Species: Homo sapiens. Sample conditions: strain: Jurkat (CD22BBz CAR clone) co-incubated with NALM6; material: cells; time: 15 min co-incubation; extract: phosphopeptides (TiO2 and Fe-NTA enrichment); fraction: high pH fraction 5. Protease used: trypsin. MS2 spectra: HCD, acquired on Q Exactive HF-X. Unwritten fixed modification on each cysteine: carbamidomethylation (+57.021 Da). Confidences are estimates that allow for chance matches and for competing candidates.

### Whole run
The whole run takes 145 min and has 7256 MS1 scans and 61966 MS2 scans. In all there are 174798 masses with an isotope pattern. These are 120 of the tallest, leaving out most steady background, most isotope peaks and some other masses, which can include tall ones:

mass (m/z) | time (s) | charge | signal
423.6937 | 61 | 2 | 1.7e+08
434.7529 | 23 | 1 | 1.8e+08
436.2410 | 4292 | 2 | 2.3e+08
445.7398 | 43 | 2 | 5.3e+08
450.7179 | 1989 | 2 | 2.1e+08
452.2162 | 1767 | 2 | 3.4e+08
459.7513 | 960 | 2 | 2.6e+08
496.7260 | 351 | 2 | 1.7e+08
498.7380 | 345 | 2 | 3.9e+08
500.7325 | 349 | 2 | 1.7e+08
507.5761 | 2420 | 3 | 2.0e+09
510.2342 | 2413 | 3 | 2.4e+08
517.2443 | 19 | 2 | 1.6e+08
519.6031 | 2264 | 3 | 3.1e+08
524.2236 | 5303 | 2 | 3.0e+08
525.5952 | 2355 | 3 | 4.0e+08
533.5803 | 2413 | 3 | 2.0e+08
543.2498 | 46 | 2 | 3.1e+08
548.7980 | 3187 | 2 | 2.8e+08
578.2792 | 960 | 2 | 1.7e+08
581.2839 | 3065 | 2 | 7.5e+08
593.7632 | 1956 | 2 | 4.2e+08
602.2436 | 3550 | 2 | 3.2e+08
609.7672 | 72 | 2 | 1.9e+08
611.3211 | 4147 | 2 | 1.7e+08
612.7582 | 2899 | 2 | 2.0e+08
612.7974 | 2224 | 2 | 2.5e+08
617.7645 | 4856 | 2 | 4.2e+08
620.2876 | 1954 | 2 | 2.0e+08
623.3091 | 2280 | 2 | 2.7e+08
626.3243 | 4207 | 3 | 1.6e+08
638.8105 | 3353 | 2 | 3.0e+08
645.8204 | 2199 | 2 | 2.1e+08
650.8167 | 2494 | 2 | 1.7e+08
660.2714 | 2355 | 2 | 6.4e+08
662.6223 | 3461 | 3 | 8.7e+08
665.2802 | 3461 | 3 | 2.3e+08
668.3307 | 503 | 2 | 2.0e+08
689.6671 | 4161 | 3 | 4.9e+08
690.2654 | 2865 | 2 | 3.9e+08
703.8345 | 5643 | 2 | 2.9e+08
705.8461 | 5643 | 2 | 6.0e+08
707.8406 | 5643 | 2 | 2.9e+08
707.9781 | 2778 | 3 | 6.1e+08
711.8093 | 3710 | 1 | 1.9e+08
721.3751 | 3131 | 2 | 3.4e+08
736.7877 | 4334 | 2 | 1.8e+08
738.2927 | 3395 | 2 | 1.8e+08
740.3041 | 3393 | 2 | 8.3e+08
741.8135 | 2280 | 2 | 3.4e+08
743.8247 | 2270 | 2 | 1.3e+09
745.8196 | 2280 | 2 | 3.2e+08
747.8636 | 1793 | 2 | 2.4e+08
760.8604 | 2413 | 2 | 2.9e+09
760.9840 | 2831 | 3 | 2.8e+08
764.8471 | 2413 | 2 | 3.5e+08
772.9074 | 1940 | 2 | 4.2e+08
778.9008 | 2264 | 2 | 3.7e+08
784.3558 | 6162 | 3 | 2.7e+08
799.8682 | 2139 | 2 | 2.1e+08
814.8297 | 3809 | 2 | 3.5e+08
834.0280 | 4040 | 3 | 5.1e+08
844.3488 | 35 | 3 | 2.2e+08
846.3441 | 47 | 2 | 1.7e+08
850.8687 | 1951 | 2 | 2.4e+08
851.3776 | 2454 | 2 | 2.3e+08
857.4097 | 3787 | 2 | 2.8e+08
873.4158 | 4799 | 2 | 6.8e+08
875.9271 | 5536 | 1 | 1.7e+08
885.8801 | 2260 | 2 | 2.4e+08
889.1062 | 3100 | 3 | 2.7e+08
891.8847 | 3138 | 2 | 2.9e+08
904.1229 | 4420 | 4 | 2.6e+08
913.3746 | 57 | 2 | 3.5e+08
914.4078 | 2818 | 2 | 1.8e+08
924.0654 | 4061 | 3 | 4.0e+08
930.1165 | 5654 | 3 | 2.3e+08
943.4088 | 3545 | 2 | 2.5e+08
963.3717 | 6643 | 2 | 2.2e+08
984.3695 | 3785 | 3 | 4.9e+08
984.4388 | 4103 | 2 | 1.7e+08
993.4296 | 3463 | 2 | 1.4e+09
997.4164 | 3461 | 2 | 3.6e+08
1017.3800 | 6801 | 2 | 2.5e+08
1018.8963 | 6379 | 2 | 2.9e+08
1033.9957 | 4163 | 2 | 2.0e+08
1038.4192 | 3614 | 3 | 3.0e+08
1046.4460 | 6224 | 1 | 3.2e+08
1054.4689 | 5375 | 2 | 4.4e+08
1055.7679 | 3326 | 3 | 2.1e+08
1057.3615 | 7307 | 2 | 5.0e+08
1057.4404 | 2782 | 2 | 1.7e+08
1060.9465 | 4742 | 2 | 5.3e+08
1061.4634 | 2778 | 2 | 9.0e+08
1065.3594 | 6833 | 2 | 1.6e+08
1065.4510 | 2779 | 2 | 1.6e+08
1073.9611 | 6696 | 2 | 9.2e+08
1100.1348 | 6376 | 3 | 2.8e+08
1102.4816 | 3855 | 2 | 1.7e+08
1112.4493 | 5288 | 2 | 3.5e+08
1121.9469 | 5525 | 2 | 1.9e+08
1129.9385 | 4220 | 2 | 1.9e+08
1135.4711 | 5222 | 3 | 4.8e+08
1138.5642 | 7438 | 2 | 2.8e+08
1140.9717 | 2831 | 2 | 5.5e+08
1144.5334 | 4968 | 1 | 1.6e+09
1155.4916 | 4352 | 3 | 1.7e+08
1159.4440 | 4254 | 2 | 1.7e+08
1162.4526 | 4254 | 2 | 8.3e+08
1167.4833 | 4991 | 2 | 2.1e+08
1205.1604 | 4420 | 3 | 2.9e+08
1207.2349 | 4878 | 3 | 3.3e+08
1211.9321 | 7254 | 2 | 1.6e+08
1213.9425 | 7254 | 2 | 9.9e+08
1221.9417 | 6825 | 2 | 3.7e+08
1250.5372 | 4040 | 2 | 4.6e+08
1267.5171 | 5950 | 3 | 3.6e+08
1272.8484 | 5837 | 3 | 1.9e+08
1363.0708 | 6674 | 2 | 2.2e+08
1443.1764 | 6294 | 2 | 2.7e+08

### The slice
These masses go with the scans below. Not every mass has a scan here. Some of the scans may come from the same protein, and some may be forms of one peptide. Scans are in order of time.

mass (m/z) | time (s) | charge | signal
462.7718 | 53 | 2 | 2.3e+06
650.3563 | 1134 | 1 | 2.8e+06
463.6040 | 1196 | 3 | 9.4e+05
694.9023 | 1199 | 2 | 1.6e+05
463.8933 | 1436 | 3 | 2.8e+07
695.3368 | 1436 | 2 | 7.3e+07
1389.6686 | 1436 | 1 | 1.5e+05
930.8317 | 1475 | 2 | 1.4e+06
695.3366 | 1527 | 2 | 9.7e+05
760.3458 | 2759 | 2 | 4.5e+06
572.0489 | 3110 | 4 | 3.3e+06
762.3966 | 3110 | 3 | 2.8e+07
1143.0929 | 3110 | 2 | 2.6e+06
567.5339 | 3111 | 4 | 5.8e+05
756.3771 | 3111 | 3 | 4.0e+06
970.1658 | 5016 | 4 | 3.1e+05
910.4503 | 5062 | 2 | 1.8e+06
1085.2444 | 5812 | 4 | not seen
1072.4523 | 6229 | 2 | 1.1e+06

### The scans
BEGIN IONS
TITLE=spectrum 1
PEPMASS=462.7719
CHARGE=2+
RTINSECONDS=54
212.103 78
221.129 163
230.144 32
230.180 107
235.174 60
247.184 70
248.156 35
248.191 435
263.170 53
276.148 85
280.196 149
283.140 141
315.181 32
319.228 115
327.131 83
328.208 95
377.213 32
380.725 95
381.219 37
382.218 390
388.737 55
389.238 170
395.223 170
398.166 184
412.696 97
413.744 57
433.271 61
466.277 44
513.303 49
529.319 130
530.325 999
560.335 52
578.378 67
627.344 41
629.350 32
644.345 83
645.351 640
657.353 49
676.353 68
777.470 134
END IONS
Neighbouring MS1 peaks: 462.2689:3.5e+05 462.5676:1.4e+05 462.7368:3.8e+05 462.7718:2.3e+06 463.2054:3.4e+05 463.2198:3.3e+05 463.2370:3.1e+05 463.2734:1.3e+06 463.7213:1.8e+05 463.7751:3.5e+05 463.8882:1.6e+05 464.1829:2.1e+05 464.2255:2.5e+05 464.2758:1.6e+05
Peptide: FK(+4.03)DPNAPK(+4.03) 99%
What each peak is: 248.19 (y2); 319.23 (y3); 433.27 (y4); 530.33 (y5); 645.35 (y6); 777.47 (y7); 389.24 (y7++); 280.20 (b2); 395.22 (b3); 230.18 (y2-H2O); 627.34 (y6-H2O); 380.73 (y7-NH3++); 263.17 (b2-NH3); 377.21 (b3-H2O); 212.10 (int. PN); 248.16 (int. K(+4.03)D); 283.14 (int. PNA); 327.13 (int. DPN); 398.17 (int. DPNA)

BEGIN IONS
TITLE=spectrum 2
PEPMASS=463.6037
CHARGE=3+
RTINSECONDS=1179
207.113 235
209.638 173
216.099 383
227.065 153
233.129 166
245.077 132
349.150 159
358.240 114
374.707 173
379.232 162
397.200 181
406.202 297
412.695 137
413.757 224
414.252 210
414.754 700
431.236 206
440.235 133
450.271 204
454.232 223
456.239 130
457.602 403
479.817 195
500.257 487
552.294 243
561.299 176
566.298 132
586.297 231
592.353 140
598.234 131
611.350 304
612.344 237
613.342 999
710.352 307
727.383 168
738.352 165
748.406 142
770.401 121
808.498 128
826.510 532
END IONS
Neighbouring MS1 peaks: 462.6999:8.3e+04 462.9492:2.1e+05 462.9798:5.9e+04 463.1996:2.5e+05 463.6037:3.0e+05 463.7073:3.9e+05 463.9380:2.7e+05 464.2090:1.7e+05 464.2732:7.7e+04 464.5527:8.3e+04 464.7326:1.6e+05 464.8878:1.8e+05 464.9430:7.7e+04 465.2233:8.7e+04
Peptide: EDSVK(+4.03)PGAHLTVK(+4.03) 40% or none of these 60%
What each peak is: 826.51 (y8); 413.76 (y8++); 479.82 (y9++); 245.08 (b2); 808.50 (y8-H2O); 227.07 (b2-H2O); 770.40 (b8-H2O); 454.23 (b9-H2O++); 561.30 (b11-H2O++); 457.60 (prec-H2O+++); 358.24 (int. K(+4.03)PGA)

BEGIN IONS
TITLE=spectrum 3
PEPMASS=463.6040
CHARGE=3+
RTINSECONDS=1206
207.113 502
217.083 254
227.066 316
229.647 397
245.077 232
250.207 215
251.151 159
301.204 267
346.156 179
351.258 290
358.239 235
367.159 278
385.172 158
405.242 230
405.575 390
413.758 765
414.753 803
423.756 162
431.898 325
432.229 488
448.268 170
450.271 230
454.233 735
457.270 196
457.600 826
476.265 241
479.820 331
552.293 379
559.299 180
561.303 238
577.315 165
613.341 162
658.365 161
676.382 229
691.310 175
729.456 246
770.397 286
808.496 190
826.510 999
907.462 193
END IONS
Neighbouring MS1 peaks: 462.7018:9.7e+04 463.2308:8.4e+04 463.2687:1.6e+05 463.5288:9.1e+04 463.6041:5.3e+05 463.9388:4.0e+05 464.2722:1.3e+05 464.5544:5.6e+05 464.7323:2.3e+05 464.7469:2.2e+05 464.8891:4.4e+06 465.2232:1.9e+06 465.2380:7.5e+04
Peptide: EDSVK(+4.03)PGAHLTVK(+4.03) 99%
What each peak is: 250.21 (y2); 351.26 (y3); 301.20 (y5++); 729.46 (y7); 826.51 (y8); 413.76 (y8++); 479.82 (y9++); 245.08 (b2); 808.50 (y8-H2O); 405.24 (y8-NH3++); 227.07 (b2-H2O); 770.40 (b8-H2O); 907.46 (b9-H2O); 454.23 (b9-H2O++); 561.30 (b11-H2O++); 217.08 (a2); 457.60 (prec-H2O+++); 251.15 (int. HL); 358.24 (int. K(+4.03)PGA); 476.27 (int. PGAHL)

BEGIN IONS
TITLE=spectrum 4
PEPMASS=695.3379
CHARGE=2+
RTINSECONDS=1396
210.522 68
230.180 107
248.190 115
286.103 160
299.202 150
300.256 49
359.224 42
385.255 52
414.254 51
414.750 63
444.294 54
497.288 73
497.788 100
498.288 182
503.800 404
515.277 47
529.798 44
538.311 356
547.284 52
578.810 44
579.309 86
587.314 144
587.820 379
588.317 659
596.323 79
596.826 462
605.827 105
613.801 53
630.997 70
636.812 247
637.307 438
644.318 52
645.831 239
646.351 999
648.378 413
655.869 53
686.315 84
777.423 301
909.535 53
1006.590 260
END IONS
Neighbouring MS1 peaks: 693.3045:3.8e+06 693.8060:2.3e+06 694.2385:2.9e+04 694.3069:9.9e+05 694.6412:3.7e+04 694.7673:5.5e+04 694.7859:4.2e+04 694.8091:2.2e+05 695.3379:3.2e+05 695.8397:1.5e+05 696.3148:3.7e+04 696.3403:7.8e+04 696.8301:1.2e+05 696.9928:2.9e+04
Peptide: SES(+79.97)PK(+4.03)EPEQLR(+6.02) 95%
What each peak is: 648.38 (y5); 777.42 (y6); 909.54 (y7); 1006.59 (y8); 503.80 (y8++); 538.31 (y9-H3PO4++); 286.10 (b3-H3PO4); 515.28 (b5-H3PO4); 644.32 (b6-H3PO4); 646.35 (prec-H3PO4++); 230.18 (int. PK(+4.03)); 359.22 (int. PK(+4.03)E)

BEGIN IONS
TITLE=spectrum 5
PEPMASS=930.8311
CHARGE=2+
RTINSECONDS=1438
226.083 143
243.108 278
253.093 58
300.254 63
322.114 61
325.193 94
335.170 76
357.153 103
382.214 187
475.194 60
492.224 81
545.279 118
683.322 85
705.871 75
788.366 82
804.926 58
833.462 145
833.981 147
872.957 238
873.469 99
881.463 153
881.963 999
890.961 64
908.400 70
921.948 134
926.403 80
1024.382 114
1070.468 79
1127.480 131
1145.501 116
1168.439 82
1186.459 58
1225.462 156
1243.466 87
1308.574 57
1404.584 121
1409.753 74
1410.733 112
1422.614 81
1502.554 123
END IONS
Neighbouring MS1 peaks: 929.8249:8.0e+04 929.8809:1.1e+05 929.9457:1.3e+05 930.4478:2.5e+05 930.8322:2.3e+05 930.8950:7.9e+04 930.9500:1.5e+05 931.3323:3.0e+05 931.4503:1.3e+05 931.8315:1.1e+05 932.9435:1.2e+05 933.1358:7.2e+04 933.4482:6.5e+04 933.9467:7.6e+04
Peptide: NQGGYGGS(+79.97)SSS(+79.97)SSYGSGR(+6.02) 15% or NQGGYGGS(+79.97)SSSS(+79.97)SYGSGR(+6.02) 15% or NQGGYGGS(+79.97)SSSSS(+79.97)YGSGR(+6.02) 10% or NQGGYGGSSS(+79.97)S(+79.97)SSYGSGR(+6.02) 10% or none of these 50%
What each peak is, assuming the first: 325.19 (y3); 382.21 (y4); 545.28 (y5); 243.11 (b2); 357.15 (b4); 788.37 (y8-H3PO4); 1186.46 (y12-H3PO4); 1243.47 (y13-H3PO4); 226.08 (b2-NH3)

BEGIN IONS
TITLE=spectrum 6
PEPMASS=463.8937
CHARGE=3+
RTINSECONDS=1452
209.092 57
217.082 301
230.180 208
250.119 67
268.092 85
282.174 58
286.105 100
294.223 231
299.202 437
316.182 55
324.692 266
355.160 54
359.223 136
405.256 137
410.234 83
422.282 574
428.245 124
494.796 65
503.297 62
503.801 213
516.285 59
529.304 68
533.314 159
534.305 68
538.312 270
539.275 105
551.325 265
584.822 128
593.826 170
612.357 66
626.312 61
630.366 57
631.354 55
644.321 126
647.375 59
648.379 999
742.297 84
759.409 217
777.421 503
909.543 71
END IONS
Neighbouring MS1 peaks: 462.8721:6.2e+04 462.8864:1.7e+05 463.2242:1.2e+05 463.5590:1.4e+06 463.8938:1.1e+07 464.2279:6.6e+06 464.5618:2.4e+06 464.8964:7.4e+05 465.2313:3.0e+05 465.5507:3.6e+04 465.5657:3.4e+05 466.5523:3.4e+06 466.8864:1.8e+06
The same neutral mass as scan 4, in a different charge state. The peaks in common include scan 4's y5, y6, y7 and y8++.
Peptide: SES(+79.97)PK(+4.03)EPEQLR(+6.02) 99%
What each peak is: 294.22 (y2); 422.28 (y3); 551.33 (y4); 648.38 (y5); 324.69 (y5++); 777.42 (y6); 909.54 (y7); 503.80 (y8++); 217.08 (b2); 742.30 (b6); 405.26 (y3-NH3); 533.31 (y4-H2O); 630.37 (y5-H2O); 631.35 (y5-NH3); 316.18 (y5-NH3++); 759.41 (y6-H2O); 494.80 (y8-H2O++); 538.31 (y9-H3PO4++); 286.11 (b3-H3PO4); 644.32 (b6-H3PO4); 230.18 (int. PK(+4.03)); 355.16 (int. PEQ); 359.22 (int. PK(+4.03)E)

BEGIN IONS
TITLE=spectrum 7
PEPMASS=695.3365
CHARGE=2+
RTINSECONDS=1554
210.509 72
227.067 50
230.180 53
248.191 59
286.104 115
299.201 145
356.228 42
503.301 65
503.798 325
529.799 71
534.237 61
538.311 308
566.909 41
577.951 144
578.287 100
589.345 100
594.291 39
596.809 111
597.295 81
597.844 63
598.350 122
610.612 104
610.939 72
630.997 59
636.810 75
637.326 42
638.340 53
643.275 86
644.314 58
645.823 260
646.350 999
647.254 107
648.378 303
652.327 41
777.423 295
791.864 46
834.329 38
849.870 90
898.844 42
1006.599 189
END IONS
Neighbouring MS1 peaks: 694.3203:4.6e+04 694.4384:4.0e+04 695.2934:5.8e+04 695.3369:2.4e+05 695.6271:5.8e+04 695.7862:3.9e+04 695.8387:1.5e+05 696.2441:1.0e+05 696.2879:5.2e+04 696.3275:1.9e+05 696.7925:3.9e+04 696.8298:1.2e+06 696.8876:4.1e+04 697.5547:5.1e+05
The same neutral mass as scan 6, at another charge, but 2 min later. The peaks in common include that scan's y5, y6 and y8++.
Peptide: SES(+79.97)PK(+4.03)EPEQLR(+6.02) 80% or none of these 20%
What each peak is: 648.38 (y5); 777.42 (y6); 1006.60 (y8); 503.80 (y8++); 538.31 (y9-H3PO4++); 578.29 (y9-H2O++); 286.10 (b3-H3PO4); 644.31 (b6-H3PO4); 646.35 (prec-H3PO4++); 230.18 (int. PK(+4.03))

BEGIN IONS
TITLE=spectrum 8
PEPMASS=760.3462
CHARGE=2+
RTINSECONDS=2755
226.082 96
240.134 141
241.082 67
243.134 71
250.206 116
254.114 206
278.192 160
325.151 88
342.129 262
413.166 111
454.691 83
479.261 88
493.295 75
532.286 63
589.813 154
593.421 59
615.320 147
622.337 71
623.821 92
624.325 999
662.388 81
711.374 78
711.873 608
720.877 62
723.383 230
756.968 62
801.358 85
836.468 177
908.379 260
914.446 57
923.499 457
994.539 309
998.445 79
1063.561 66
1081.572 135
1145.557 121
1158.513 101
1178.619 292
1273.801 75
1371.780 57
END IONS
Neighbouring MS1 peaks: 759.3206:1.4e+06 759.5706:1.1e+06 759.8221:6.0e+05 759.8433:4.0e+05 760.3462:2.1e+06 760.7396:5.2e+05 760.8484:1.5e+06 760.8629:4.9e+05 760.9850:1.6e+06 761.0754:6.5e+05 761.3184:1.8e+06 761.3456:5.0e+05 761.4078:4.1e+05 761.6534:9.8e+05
Peptide: SSS(+79.97)PSASLTENEVK(+4.03) 95%
What each peak is: 250.21 (y2); 493.30 (y4); 622.34 (y5); 723.38 (y6); 836.47 (y7); 923.50 (y8); 994.54 (y9); 1081.57 (y10); 1178.62 (y11); 589.81 (y11++); 1063.56 (y10-H2O); 532.29 (y10-H2O++); 624.33 (y12-H3PO4++)

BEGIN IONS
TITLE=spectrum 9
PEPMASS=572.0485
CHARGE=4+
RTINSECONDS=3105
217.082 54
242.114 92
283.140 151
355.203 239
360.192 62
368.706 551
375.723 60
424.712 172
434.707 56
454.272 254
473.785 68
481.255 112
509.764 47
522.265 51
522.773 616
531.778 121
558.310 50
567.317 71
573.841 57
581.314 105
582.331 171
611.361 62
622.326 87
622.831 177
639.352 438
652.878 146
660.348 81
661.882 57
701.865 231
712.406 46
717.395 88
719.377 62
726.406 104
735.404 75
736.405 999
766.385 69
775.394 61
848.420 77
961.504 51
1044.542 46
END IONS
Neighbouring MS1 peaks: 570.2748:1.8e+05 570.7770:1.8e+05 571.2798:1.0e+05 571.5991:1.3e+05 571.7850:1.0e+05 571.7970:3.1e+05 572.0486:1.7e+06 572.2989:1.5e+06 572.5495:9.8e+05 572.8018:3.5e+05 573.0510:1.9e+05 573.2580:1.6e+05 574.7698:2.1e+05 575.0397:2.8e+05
Peptide: R(+6.02)R(+6.02)S(+79.97)IQDLTVTGTEPGQVSSR(+6.02) 99%
What each peak is: 355.20 (y3); 454.27 (y4); 582.33 (y5); 639.35 (y6); 736.41 (y7); 368.71 (y7++); 848.42 (b6); 424.71 (b6++); 961.50 (b7); 481.26 (b7++); 531.78 (b8++); 581.31 (b9++); 660.35 (b11++); 775.39 (b13++); 622.33 (y6-NH3); 360.19 (y7-NH3++); 375.72 (b6-H3PO4++); 1044.54 (b8-H2O); 522.77 (b8-H2O++); 622.83 (b10-H2O++); 611.36 (b11-H3PO4++); 661.88 (b12-H3PO4++); 701.87 (b12-H2O++); 726.41 (b13-H3PO4++); 766.39 (b13-H2O++); 283.14 (int. PGQ)

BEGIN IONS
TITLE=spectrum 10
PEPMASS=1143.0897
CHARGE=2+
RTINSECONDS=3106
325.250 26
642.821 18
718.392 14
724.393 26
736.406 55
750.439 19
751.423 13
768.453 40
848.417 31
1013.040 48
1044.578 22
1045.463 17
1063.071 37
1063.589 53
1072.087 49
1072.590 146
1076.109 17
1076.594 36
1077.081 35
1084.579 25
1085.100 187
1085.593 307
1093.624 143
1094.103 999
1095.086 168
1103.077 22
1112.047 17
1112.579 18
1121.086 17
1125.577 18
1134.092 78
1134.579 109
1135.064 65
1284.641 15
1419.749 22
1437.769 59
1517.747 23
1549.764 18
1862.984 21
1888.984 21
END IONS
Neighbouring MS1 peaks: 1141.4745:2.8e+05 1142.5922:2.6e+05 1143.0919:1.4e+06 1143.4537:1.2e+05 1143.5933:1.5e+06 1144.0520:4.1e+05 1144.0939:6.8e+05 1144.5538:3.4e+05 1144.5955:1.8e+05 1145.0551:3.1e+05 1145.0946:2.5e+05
Peptide: R(+6.02)R(+6.02)SIQDLT(+79.97)VTGTEPGQVSSR(+6.02) 20% or R(+6.02)R(+6.02)SIQDLTVT(+79.97)GTEPGQVSSR(+6.02) 15% or R(+6.02)R(+6.02)SIQDLTVTGT(+79.97)EPGQVSSR(+6.02) 15% or R(+6.02)R(+6.02)S(+79.97)IQDLTVTGTEPGQVSSR(+6.02) 10% or none of these 40%
What each peak is, assuming the first: 736.41 (y7); 1517.75 (y14); 325.25 (b2); 768.45 (b6); 718.39 (y7-H2O); 848.42 (y8-NH3); 1419.75 (y14-H3PO4); 1013.04 (y19-H3PO4++); 750.44 (b6-H2O); 751.42 (b6-NH3); 1094.10 (prec-H3PO4++); 1134.09 (prec-H2O++); 1134.58 (prec-NH3++)

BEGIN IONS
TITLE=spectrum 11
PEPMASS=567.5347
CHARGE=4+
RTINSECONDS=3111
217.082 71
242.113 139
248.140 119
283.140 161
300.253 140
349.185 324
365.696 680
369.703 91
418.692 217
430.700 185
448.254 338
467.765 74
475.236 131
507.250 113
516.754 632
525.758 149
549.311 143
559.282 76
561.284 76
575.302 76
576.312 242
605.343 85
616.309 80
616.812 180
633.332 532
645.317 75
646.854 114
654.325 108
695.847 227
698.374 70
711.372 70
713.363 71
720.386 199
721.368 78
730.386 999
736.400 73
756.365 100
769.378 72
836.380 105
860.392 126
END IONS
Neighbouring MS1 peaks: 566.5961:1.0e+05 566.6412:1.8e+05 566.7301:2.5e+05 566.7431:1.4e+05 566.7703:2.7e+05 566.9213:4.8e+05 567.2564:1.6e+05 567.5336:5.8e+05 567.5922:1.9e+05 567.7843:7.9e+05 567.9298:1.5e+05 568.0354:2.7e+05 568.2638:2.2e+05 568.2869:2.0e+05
Peptide: RRS(+79.97)IQDLTVTGTEPGQVSSR 99%
What each peak is: 349.19 (y3); 448.25 (y4); 576.31 (y5); 633.33 (y6); 730.39 (y7); 365.70 (y7++); 836.38 (b6); 418.69 (b6++); 475.24 (b7++); 525.76 (b8++); 575.30 (b9++); 654.33 (b11++); 769.38 (b13++); 559.28 (y5-NH3); 616.31 (y6-NH3); 713.36 (y7-NH3); 369.70 (b6-H3PO4++); 516.75 (b8-H2O++); 616.81 (b10-H2O++); 605.34 (b11-H3PO4++); 645.32 (b11-H2O++); 695.85 (b12-H2O++); 720.39 (b13-H3PO4++); 283.14 (int. PGQ)

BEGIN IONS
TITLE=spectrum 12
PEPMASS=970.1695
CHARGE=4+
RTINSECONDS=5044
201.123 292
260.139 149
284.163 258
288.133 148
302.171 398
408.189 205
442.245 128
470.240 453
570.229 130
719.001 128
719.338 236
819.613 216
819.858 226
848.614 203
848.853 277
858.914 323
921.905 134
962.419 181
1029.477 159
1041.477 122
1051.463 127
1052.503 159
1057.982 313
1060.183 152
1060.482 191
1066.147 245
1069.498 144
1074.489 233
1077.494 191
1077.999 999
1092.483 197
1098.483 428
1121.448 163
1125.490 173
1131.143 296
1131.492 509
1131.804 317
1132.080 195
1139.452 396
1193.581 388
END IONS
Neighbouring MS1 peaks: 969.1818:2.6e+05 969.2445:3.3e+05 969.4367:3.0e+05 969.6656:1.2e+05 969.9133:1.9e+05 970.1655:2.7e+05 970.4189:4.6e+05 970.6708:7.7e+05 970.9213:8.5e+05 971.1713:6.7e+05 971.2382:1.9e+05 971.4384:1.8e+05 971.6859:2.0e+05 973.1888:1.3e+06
Peptide: SLTWPPSGS(+79.97)PSHAGTT(+79.97)PPENGLSEHPCETEQINAK(+4.03) 20% or SLTWPPS(+79.97)GS(+79.97)PSHAGTTPPENGLSEHPCETEQINAK(+4.03) 5% or SLTWPPSGS(+79.97)PS(+79.97)HAGTTPPENGLSEHPCETEQINAK(+4.03) 5% or none of these 70%
What each peak is, assuming the first: 1193.58 (y10); 858.91 (y15++); 1077.49 (y19++); 962.42 (y26+++); 201.12 (b2); 302.17 (b3); 284.16 (b3-H2O); 470.24 (b4-H2O)

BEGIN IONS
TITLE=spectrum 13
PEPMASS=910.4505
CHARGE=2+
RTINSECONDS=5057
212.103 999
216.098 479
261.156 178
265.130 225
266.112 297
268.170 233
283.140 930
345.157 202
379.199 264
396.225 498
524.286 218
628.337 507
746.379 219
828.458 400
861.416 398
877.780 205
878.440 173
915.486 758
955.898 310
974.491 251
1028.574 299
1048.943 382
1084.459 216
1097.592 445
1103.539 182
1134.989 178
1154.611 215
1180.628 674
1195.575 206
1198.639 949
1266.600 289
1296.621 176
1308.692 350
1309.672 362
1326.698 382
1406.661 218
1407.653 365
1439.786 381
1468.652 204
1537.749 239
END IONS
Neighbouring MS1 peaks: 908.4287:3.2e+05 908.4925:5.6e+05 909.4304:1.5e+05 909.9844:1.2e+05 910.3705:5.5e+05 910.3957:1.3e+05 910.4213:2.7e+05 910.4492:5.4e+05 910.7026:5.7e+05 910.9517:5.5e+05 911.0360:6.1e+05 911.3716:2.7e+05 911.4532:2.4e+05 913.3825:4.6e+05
Peptide: NPALQTS(+79.97)LSSLSSSVSR(+6.02) 99%
What each peak is: 268.17 (y2); 628.34 (y6); 828.46 (y8); 915.49 (y9); 1028.57 (y10); 1195.58 (y11); 1296.62 (y12); 1537.75 (y14); 212.10 (b2); 283.14 (b3); 396.23 (b4); 524.29 (b5); 1097.59 (y11-H3PO4); 1198.64 (y12-H3PO4); 1326.70 (y13-H3PO4); 1406.66 (y13-H2O); 1407.65 (y13-NH3); 1439.79 (y14-H3PO4); 265.13 (b3-H2O); 266.11 (b3-NH3); 379.20 (b4-NH3)

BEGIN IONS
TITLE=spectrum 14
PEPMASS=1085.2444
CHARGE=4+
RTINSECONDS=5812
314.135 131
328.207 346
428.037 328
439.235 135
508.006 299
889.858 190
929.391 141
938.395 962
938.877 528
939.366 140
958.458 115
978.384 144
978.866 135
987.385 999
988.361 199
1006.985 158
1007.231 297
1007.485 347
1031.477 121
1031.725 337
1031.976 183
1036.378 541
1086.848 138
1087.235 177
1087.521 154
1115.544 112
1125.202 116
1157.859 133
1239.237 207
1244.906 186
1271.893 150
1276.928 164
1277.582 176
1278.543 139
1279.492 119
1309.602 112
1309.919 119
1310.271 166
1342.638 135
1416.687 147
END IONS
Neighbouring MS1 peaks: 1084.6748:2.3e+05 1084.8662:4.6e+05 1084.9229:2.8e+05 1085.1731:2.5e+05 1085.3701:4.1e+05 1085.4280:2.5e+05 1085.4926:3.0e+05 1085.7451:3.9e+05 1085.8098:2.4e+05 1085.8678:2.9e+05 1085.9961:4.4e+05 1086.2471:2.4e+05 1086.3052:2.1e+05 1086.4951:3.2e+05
Peptide: unidentified

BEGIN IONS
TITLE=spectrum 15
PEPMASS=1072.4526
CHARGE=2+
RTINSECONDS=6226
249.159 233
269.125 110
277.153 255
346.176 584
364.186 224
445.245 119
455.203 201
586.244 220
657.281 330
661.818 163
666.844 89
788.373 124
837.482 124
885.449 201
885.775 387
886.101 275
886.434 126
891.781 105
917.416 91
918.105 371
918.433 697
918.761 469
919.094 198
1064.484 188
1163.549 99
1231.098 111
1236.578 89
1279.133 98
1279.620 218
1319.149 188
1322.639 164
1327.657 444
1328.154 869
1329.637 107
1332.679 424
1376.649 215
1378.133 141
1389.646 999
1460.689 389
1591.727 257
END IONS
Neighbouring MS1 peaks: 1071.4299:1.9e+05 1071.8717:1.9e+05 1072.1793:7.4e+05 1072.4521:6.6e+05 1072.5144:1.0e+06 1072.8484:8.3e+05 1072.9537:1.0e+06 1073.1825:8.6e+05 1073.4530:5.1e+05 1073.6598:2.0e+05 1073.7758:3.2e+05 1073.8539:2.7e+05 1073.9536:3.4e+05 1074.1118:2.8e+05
Peptide: GS(+79.97)AAWMAPEVFEGSNYSEK(+4.03) 90%
What each peak is: 788.37 (y7); 917.42 (y8); 1064.48 (y9); 1163.55 (y10); 1389.65 (y12); 1460.69 (y13); 1591.73 (y14); 269.13 (b4-H3PO4); 455.20 (b5-H3PO4); 586.24 (b6-H3PO4); 657.28 (b7-H3PO4)

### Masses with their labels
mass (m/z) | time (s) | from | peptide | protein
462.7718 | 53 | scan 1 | FK(+4.03)DPNAPK(+4.03) | SP100 (or a close relative)
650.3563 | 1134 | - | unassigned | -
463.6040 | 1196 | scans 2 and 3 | EDSVK(+4.03)PGAHLTVK(+4.03) | HNRNPA3
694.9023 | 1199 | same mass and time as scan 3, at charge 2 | EDSVK(+4.03)PGAHLTVK(+4.03) | HNRNPA3
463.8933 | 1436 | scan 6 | SES(+79.97)PK(+4.03)EPEQLR(+6.02) | HNRNPA1 (or a close relative)
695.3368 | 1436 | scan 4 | SES(+79.97)PK(+4.03)EPEQLR(+6.02) | HNRNPA1 (or a close relative)
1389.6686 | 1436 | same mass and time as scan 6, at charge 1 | SES(+79.97)PK(+4.03)EPEQLR(+6.02) | HNRNPA1 (or a close relative)
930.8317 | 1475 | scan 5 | NQGGYGGS(+79.97)SSS(+79.97)SSYGSGR(+6.02) (only a guess) | HNRNPA1 (or a close relative), if the peptide is right
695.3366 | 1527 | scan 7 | SES(+79.97)PK(+4.03)EPEQLR(+6.02) (uncertain) | HNRNPA1 (or a close relative), if the peptide is right
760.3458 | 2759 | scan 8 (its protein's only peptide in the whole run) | SSS(+79.97)PSASLTENEVK(+4.03) | NSD2 (rests on one peptide)
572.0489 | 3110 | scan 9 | R(+6.02)R(+6.02)S(+79.97)IQDLTVTGTEPGQVSSR(+6.02) | MAP3K7
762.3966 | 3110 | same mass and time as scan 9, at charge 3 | R(+6.02)R(+6.02)S(+79.97)IQDLTVTGTEPGQVSSR(+6.02) | MAP3K7
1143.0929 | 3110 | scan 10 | R(+6.02)R(+6.02)SIQDLT(+79.97)VTGTEPGQVSSR(+6.02) (only a guess) | MAP3K7, if the peptide is right
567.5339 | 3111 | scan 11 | RRS(+79.97)IQDLTVTGTEPGQVSSR | MAP3K7
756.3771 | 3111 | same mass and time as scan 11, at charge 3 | RRS(+79.97)IQDLTVTGTEPGQVSSR | MAP3K7
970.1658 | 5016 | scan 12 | SLTWPPSGS(+79.97)PSHAGTT(+79.97)PPENGLSEHPCETEQINAK(+4.03) (only a guess) | SP100, if the peptide is right
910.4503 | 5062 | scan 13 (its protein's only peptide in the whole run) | NPALQTS(+79.97)LSSLSSSVSR(+6.02) | ZDHHC8 (rests on one peptide)
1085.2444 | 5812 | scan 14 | unassigned | -
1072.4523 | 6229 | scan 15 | GS(+79.97)AAWMAPEVFEGSNYSEK(+4.03) | MAP3K7

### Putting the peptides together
- Scans 9, 11 and 15: 2 peptides of Mitogen-activated protein kinase kinase kinase 7 (MAP3K7, O43318). These scans cover residues 191-209 and 437-456 of its 606 residues. Scan 10 may belong here too.